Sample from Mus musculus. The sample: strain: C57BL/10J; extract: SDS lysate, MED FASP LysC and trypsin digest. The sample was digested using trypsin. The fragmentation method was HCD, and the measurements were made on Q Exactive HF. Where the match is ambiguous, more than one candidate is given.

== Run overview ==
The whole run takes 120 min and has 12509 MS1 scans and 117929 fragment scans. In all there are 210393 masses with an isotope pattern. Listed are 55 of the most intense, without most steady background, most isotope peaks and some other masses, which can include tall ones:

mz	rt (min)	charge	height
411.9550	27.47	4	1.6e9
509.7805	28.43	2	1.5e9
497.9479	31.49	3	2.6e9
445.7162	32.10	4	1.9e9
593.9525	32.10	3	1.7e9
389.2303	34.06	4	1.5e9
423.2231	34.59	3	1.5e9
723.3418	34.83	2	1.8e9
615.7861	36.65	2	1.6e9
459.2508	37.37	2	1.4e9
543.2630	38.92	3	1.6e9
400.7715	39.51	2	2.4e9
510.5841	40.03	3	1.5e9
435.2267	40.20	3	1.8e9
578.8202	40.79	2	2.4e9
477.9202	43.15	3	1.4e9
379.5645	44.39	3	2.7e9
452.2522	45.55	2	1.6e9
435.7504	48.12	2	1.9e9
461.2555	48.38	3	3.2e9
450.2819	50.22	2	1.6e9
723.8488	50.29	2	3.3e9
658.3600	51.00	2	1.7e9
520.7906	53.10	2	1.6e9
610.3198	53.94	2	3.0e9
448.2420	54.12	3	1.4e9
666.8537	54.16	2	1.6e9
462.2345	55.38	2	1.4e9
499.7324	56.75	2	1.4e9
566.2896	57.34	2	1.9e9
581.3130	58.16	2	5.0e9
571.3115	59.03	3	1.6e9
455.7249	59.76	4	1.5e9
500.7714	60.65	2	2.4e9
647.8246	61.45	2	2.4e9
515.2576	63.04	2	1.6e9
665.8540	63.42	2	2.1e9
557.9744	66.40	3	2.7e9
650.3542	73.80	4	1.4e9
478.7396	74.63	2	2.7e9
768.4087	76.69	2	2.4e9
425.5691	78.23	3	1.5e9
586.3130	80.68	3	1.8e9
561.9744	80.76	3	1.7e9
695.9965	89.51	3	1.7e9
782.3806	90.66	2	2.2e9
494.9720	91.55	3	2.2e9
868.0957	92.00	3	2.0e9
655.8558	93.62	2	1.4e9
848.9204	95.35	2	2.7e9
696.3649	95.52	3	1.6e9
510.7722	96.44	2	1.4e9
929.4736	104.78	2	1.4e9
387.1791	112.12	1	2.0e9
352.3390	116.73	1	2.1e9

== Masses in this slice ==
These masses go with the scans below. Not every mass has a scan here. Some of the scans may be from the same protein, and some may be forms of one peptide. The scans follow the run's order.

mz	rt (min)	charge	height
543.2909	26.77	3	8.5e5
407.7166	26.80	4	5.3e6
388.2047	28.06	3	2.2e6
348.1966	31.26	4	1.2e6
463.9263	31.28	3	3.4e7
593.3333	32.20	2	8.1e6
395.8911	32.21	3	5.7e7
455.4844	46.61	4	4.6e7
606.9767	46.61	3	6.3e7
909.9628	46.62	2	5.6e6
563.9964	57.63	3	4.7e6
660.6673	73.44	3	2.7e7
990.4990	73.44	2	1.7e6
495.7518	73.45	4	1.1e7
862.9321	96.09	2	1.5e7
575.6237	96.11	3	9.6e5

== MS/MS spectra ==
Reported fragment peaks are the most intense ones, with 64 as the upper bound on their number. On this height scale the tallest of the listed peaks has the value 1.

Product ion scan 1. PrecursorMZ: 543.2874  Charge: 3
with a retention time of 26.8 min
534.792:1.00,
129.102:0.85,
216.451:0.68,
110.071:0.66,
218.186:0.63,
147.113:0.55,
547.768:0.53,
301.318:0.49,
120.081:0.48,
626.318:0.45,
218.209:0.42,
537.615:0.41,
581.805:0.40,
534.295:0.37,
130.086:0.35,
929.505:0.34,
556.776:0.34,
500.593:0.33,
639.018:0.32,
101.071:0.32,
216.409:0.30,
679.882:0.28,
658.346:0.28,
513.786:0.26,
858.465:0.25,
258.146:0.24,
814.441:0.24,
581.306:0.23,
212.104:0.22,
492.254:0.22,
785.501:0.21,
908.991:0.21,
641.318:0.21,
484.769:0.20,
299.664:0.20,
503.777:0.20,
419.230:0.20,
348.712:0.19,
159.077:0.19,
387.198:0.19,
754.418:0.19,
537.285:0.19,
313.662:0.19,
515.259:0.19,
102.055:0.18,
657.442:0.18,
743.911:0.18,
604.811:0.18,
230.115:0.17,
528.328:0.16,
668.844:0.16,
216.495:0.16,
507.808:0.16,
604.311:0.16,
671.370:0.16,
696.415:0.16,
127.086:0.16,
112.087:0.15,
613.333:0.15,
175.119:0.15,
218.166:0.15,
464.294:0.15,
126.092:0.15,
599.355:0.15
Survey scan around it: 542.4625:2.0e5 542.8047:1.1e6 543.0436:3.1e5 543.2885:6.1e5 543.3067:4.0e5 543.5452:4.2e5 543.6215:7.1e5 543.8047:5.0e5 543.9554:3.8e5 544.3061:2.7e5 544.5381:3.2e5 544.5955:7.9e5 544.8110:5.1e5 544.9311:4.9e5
Ranked matches:
#1 NARFHFTHTIQQK, favoured, 65%
Protein: Neurofascin (Nfasc, Q810U3), if the peptide is right
Fragment ions: y1 +K 147.113 | y6 754.418 | b5 626.318 | b5^2 313.662 | b6^2 +F 387.198 | b9^2 +THT 556.776 | y1-H2O 129.102 | y1-NH3 130.086 | y2-NH3 258.146 | y5-H2O 599.355 | y7-H2O^2 419.230 | b9-H2O^2 547.768 | b10-H2O^2 604.311 | b10-NH3^2 604.811 | precursor-H2O^3 537.285 | precursor-NH3^3 537.615 | immonium Q 101.071 | immonium H 110.071 | immonium R-NH3 112.087 | immonium F 120.081

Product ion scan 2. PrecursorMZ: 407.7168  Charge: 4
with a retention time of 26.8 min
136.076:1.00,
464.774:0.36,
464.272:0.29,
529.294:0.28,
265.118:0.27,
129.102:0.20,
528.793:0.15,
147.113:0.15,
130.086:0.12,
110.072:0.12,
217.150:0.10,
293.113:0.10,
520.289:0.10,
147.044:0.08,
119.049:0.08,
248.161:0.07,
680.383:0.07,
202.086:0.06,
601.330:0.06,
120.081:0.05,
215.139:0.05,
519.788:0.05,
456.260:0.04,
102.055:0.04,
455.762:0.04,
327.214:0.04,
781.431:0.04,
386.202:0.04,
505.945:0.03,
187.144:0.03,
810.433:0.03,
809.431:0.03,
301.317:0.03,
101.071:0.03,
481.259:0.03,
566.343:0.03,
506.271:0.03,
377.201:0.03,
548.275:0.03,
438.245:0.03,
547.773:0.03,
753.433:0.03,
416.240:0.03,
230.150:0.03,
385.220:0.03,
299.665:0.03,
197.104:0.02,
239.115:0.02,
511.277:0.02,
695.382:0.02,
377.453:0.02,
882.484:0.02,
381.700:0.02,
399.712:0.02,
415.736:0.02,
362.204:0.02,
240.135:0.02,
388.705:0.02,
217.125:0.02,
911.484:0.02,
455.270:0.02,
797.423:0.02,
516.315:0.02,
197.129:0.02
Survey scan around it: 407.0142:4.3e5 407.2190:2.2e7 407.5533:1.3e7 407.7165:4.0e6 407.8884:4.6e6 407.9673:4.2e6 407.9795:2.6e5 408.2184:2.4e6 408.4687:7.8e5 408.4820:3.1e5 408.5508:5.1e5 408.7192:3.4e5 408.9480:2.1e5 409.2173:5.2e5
Ranked matches:
#1 NARFHFTHTIQQK, uncertain, 60%
Protein: Neurofascin (Nfasc, Q810U3), if the peptide is right
Fragment ions: y1 +K 147.113 | y4 +IQQ 516.315 | y1-H2O 129.102 | y1-NH3 130.086 | y3-H2O 385.220 | y3-NH3 386.202 | b9-H2O^2 547.773 | immonium Q 101.071 | immonium H 110.072 | immonium F 120.081 | b9-H2O^2 13C 548.275

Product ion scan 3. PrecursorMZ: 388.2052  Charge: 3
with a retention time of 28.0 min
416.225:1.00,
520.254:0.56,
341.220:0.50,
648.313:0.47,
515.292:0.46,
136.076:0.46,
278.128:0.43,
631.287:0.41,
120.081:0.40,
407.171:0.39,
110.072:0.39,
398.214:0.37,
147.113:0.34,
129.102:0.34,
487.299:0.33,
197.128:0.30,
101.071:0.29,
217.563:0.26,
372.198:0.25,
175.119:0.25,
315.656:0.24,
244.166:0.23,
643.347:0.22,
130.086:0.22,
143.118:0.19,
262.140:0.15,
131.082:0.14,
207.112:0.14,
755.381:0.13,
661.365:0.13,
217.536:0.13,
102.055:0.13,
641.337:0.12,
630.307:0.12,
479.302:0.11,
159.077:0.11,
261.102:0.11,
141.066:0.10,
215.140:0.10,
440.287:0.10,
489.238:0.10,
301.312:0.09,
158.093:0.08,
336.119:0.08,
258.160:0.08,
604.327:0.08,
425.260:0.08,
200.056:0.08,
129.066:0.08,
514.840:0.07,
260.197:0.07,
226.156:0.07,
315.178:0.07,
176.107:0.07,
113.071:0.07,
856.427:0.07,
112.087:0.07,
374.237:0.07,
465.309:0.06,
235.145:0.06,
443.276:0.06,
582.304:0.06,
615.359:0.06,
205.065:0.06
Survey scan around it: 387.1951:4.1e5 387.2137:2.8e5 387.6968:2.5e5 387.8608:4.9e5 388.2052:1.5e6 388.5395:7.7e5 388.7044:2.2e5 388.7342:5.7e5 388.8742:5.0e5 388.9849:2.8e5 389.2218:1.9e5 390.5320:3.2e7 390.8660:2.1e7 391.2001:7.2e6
Ranked matches:
#1 RGTTVQLECR, secure, 99%
Protein: Neurofascin (Nfasc, Q810U3)
Fragment ions: y1 +R 175.119 | y2 +C 278.128 | y3 +E 407.171 | y4 +L 520.254 | y5 +Q 648.313 | b3 +RGT 315.178 | b3^2 158.093 | b4 +T 416.225 | b5 +V 515.292 | b6 +Q 643.347 | y2-NH3 261.102 | y5-H2O 630.307 | y5-NH3 631.287 | y5-H2O^2 315.656 | b4-H2O 398.214 | a5 487.299 | a6 615.359 | internal GT-CO 131.082 | internal GT-H2O 141.066 | internal GT 159.077 | internal VQL 341.220 | immonium Q 101.071 | immonium E 102.055 | immonium R-NH3 112.087

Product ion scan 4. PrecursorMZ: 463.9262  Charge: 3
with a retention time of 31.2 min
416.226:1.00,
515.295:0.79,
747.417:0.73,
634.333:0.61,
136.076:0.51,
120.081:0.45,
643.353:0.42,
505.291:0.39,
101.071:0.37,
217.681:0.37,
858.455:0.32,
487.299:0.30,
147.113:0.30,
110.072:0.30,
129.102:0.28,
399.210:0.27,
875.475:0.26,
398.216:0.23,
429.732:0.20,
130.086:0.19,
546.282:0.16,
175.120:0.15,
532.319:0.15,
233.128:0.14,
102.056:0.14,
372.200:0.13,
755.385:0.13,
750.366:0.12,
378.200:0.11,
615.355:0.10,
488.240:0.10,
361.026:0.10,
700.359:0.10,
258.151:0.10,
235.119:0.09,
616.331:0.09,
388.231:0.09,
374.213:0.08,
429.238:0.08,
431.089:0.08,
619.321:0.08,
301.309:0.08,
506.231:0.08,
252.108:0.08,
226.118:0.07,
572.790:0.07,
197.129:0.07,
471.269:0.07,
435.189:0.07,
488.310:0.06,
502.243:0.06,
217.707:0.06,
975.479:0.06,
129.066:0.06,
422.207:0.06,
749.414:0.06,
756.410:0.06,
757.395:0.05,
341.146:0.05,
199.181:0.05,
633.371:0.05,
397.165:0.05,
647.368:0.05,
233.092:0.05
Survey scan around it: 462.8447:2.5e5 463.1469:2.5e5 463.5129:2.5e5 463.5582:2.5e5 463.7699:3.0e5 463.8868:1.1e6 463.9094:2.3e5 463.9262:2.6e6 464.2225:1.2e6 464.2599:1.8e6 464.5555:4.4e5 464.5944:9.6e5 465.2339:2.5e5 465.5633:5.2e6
Relative to scan 3, the neutral mass is about 227.16 Da heavier. The peaks in common include scan 3's b4, b5 and b6. Shifted by that mass: that scan's y2 to 505.291 (y4 here), y3 to 634.333 (y5 here), y4 to 747.417 (y6 here), y5 to 875.475 (y7 here).
Ranked matches:
#1 RGTTVQLECRVK, secure, 99%
Protein: Neurofascin (Nfasc, Q810U3)
Fragment ions: y1 +K 147.113 | y4 +CRV 505.291 | y5 +E 634.333 | y6 +L 747.417 | y6^2 374.213 | y7 +Q 875.475 | b4 416.226 | b5 +V 515.295 | b5^2 258.151 | b6 +Q 643.353 | y1-H2O 129.102 | y1-NH3 130.086 | y7-NH3 858.455 | y7-H2O^2 429.238 | y7-NH3^2 429.732 | b4-H2O 398.216 | a4 388.231 | a5 487.299 | a6 615.355 | internal LECR 502.243 | immonium Q 101.071 | immonium E 102.056
Probably co-isolated: YNHPQGFFSHR (3+), giving y1 175.120 | y3 399.210 | y4 546.282 | y6 750.366 | y8 975.479

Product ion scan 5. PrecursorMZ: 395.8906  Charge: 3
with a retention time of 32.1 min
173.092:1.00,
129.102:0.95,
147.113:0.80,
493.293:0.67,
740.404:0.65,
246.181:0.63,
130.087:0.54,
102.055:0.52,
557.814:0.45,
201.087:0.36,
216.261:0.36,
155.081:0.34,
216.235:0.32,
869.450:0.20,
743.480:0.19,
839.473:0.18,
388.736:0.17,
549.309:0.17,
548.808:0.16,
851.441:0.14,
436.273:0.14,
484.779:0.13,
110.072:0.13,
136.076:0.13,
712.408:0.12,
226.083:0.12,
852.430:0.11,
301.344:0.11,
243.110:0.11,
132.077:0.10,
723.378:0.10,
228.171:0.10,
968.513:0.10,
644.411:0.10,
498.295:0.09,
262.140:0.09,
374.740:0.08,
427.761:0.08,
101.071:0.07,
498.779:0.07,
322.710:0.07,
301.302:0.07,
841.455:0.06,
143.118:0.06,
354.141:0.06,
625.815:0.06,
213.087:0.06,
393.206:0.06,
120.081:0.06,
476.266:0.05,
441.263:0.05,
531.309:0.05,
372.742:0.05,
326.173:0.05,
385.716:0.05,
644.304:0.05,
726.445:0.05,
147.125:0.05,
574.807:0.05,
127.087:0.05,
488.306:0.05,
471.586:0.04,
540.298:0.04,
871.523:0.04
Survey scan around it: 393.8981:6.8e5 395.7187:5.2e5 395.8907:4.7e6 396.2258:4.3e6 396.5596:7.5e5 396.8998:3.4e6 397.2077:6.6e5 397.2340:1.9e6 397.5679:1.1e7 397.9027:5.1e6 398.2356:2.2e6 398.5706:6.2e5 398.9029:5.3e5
Ranked matches:
#1 AENQVRLEVK, secure, 99%
Protein: Neurofascin (Nfasc, Q810U3)
Fragment ions: y1 +K 147.113 | y2 +V 246.181 | y4 +LE 488.306 | y5 +R 644.411 | y5^2 322.710 | y6 +V 743.480 | y7 +Q 871.523 | y7^2 436.273 | y8^2 +N 493.293 | y9^2 +E 557.814 | b2 +AE 201.087 | y1-H2O 129.102 | y1-NH3 130.087 | y2-H2O 228.171 | y6-NH3 726.445 | y7-NH3^2 427.761 | y8-NH3^2 484.779 | y9-H2O^2 548.808 | y9-NH3^2 549.309 | a2 173.092 | internal NQ 243.110 | immonium Q 101.071 | immonium E 102.055

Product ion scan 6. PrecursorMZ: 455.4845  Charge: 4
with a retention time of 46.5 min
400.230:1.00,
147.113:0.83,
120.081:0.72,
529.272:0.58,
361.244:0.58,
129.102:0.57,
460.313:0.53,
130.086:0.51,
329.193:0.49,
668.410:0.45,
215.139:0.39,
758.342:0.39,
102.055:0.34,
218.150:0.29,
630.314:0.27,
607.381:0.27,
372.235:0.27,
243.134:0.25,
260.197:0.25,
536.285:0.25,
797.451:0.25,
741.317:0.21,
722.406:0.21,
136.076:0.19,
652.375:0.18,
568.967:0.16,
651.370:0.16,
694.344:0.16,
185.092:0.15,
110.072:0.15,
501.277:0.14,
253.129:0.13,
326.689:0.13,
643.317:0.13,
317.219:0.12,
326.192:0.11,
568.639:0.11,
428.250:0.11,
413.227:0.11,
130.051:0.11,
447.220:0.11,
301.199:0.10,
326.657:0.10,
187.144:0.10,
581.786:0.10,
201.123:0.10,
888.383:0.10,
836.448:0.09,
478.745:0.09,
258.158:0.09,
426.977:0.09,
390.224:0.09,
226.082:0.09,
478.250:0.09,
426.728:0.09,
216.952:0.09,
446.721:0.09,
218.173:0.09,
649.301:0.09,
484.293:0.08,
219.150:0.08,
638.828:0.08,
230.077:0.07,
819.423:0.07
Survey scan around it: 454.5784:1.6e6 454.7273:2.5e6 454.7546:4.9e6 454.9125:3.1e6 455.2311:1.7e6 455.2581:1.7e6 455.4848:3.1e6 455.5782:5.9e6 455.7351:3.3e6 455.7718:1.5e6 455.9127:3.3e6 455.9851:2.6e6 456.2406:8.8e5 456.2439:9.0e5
Ranked matches:
#1 DPTRIYRMPEDQVAK, probable, 90%
Protein: Neurofascin (Nfasc, Q810U3)
Fragment ions: y1 +K 147.113 | y2 +A 218.150 | y3 +V 317.219 | y13^3 536.285 | y14^3 +P 568.639 | y14^4 426.728 | b10^2 630.314 | y1-H2O 129.102 | y1-NH3 130.086 | y2-NH3 201.123 | y4-NH3 428.250 | a2 185.092 | immonium E 102.055 | immonium Y 136.076 | y14^4 13C 426.977
Probably co-isolated: RTAAENDFVTLK (3+), giving b2 258.158 | y2 260.197 | b3 329.193 | y3 361.244 | b4 400.230 | y4 460.313 | b5 529.272 | y5 607.381 | b6 643.317 | y6 722.406 | b7 758.342 | y7 836.448

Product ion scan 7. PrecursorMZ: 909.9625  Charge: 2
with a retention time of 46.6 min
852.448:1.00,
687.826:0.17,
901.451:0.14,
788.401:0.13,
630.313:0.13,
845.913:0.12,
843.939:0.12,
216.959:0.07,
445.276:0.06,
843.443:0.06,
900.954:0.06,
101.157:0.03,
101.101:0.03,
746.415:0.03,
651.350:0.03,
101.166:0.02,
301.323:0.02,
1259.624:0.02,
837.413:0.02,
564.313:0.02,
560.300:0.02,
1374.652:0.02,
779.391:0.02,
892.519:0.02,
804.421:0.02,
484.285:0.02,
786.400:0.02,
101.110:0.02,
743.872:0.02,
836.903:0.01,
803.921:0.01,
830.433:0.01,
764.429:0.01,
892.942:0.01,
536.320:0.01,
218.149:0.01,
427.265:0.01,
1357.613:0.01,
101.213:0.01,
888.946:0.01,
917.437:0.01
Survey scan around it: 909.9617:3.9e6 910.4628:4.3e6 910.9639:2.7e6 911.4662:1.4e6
Ranked matches:
#1 DPTRIYRMPEDQVAK, secure, 99%
Protein: Neurofascin (Nfasc, Q810U3)
Fragment ions: y2 +AK 218.149 | y4 +QV 445.276 | y5 +D 560.300 | y7 +PE 786.400 | y8 +M 917.437 | y13^2 803.921 | y14^2 +P 852.448 | b10 1259.624 | b10^2 630.313 | b11 +D 1374.652 | b11^2 687.826 | b14^2 +QVA 836.903 | y4-H2O 427.265 | y14-H2O^2 843.443 | y14-NH3^2 843.939 | b11-NH3 1357.613 | precursor-H2O^2 900.954 | precursor-NH3^2 901.451 | y13^2 13C 804.421

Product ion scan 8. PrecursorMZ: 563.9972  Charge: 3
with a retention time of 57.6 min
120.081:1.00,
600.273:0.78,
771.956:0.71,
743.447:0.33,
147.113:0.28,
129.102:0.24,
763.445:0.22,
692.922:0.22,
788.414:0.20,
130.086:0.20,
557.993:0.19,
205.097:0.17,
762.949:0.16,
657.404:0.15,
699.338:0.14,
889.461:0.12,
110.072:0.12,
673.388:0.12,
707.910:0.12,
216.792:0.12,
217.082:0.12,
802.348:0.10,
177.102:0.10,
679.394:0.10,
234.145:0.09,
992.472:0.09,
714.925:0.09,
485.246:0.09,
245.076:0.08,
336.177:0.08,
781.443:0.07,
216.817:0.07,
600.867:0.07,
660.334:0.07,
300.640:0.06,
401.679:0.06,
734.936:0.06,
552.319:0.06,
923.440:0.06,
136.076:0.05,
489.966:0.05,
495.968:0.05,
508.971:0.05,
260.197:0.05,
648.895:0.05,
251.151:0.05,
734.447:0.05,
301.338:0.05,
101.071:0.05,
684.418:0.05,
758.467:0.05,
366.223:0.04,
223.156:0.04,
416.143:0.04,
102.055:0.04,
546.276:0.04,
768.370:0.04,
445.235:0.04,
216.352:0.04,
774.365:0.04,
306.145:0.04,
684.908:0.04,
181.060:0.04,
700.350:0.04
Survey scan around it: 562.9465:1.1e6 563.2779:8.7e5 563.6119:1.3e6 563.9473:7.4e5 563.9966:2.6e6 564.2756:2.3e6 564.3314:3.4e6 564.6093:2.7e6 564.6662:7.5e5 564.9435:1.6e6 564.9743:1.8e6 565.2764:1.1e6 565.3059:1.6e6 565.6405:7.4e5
Ranked matches:
#1 FGTALSNRIRLQVSK, secure, 99%
Protein: Neurofascin (Nfasc, Q810U3)
Fragment ions: y1 +K 147.113 | y2 +S 234.145 | y10^2 600.867 | y11^2 +L 657.404 | y12^2 +A 692.922 | y13^2 +T 743.447 | y13^3 495.968 | y14^2 +G 771.956 | b2 +FG 205.097 | b3 +T 306.145 | b12^2 679.394 | y1-H2O 129.102 | y1-NH3 130.086 | y11-NH3^2 648.895 | y13-H2O^2 734.447 | y13-NH3^2 734.936 | y14-H2O^2 762.949 | a2 177.102 | precursor-H2O^3 557.993 | immonium Q 101.071 | immonium F 120.081 | y14-H2O^2 13C 763.445

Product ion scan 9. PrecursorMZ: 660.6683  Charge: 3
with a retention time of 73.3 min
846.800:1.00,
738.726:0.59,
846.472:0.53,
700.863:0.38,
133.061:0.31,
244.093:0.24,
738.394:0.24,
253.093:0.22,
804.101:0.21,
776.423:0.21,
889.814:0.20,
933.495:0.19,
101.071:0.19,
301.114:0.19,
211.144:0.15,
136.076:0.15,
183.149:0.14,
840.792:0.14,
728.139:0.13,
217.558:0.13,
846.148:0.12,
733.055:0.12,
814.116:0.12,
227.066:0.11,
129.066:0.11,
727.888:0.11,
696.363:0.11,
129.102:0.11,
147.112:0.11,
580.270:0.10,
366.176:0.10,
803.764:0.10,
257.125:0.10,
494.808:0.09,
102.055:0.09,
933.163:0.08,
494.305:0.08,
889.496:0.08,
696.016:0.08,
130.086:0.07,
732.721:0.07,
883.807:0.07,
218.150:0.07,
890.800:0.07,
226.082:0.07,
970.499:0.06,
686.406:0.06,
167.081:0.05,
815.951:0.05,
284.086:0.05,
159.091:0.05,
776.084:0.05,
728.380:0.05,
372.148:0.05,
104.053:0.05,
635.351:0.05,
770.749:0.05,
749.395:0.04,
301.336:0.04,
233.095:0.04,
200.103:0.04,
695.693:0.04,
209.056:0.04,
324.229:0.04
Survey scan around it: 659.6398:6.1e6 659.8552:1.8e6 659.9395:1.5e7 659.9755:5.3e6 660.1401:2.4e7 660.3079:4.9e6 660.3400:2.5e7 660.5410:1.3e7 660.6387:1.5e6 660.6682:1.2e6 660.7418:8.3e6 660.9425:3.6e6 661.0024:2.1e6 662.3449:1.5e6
Ranked matches:
#1 DHIVDPRDNILIECEAK, probable, 90%
Protein: Neurofascin (Nfasc, Q810U3)
Fragment ions: y1 +K 147.112 | y2 +A 218.150 | y12^2 700.863 | b2 +DH 253.093 | b3 +I 366.176 | b5 +VD 580.270 | y1-H2O 129.102 | y1-NH3 130.086 | immonium E 102.055

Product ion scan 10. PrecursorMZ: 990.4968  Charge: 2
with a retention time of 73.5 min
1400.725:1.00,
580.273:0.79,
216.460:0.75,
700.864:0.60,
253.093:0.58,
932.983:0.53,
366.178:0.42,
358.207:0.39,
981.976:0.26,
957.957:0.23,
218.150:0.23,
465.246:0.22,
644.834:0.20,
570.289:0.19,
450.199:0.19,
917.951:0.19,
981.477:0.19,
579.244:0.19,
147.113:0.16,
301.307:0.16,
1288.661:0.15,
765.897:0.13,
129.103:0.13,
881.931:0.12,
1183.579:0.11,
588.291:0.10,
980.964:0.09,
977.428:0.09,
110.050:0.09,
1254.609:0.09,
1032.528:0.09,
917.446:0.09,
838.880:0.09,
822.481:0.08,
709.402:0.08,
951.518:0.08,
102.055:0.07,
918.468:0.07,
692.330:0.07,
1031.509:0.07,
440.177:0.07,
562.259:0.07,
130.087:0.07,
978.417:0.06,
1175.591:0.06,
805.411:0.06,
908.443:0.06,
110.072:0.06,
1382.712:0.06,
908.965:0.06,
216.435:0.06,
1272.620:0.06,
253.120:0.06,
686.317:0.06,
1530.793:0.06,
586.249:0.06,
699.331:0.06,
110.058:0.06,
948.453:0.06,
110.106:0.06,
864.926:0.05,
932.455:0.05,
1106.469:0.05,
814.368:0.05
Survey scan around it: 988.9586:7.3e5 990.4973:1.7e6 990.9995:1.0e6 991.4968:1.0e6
Same neutral mass as scan 9, at another charge and at about the same time. Recurring here: scan 9's b2, b3, b5, y1, y2 and y12^2.
Ranked matches:
#1 DHIVDPRDNILIECEAK, secure, 99%
Protein: Neurofascin (Nfasc, Q810U3)
Fragment ions: y1 +K 147.113 | y2 +A 218.150 | y4 +CE 450.199 | y5 +E 579.244 | y6 +I 692.330 | y7 +L 805.411 | y9 +NI 1032.528 | y12 +PRD 1400.725 | y12^2 700.864 | y16^2 932.983 | b2 +DH 253.093 | b3 +I 366.178 | b4 +V 465.246 | b5 +D 580.273 | b8 +PRD 948.453 | b10 +NI 1175.591 | b10^2 588.291 | b11 +L 1288.661 | b11^2 644.834 | b13 +IE 1530.793 | b13^2 765.897 | b15^2 +CE 881.931 | b16^2 +A 917.446 | y1-H2O 129.103 | y1-NH3 130.087 | y12-H2O 1382.712 | b5-H2O 562.259 | b16-H2O^2 908.443 | precursor-NH3^2 981.976 | internal PRDNIL 709.402 | immonium E 102.055 | immonium H 110.072 | b16^2 13C 917.951

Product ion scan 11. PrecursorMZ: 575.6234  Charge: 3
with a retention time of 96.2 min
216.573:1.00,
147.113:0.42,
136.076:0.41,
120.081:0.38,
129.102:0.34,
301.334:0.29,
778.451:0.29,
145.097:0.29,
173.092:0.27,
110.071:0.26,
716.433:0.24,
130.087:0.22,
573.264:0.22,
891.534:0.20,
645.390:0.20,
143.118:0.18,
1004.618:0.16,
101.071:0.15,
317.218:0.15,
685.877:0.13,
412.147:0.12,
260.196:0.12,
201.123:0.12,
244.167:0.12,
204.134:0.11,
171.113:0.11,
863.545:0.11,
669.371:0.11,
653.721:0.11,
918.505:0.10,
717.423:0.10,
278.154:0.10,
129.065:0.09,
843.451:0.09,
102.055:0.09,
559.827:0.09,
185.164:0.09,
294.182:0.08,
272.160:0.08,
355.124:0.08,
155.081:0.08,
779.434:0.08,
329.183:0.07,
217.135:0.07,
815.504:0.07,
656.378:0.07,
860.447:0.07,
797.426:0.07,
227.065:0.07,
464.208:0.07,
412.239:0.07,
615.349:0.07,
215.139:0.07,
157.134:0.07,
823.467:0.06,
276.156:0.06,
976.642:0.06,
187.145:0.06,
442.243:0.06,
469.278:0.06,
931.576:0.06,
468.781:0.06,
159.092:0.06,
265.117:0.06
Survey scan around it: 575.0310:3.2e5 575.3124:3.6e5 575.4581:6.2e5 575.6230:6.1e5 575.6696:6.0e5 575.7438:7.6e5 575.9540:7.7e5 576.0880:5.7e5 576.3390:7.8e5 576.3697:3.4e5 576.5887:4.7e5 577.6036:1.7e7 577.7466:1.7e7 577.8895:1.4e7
Ranked matches:
#1 EDQGIYTCVATNILGK, probable, 90%
Protein: Neurofascin (Nfasc, Q810U3)
Fragment ions: y1 +K 147.113 | y2 +G 204.134 | y3 +L 317.218 | y6 +TNI 645.390 | y7 +A 716.433 | y8 +V 815.504 | y9 +C 918.505 | y1-H2O 129.102 | y1-NH3 130.087 | b2-H2O 227.065 | b3-H2O 355.124 | b4-H2O 412.147 | a1 102.055 | internal VAT 272.160 | internal TNI 329.183 | immonium Q 101.071 | immonium Y 136.076

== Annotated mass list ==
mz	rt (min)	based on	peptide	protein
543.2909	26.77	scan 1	NARFHFTHTIQQK (uncertain)	Nfasc, if the peptide is right
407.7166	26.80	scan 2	NARFHFTHTIQQK (uncertain)	Nfasc, if the peptide is right
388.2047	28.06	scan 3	RGTTVQLECR	Nfasc
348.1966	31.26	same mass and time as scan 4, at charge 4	RGTTVQLECRVK	Nfasc
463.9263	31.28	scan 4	RGTTVQLECRVK	Nfasc
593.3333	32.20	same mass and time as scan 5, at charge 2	AENQVRLEVK	Nfasc
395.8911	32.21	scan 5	AENQVRLEVK	Nfasc
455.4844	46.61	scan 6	DPTRIYRMPEDQVAK	Nfasc
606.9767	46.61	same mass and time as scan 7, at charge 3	DPTRIYRMPEDQVAK	Nfasc
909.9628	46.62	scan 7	DPTRIYRMPEDQVAK	Nfasc
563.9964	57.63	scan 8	FGTALSNRIRLQVSK	Nfasc
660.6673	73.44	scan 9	DHIVDPRDNILIECEAK	Nfasc
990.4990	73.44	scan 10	DHIVDPRDNILIECEAK	Nfasc
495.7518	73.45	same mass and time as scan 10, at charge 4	DHIVDPRDNILIECEAK	Nfasc
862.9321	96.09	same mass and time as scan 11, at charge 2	EDQGIYTCVATNILGK	Nfasc
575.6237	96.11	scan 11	EDQGIYTCVATNILGK	Nfasc

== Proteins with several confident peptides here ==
- Scans 3, 4, 5, 6, 7, 8, 9, 10 and 11: 7 peptides of Neurofascin (Nfasc, Q810U3). These scans cover residues 50-66, 124-138 and 494-546 of its 1240 residues. Scans 1 and 2 may belong here too.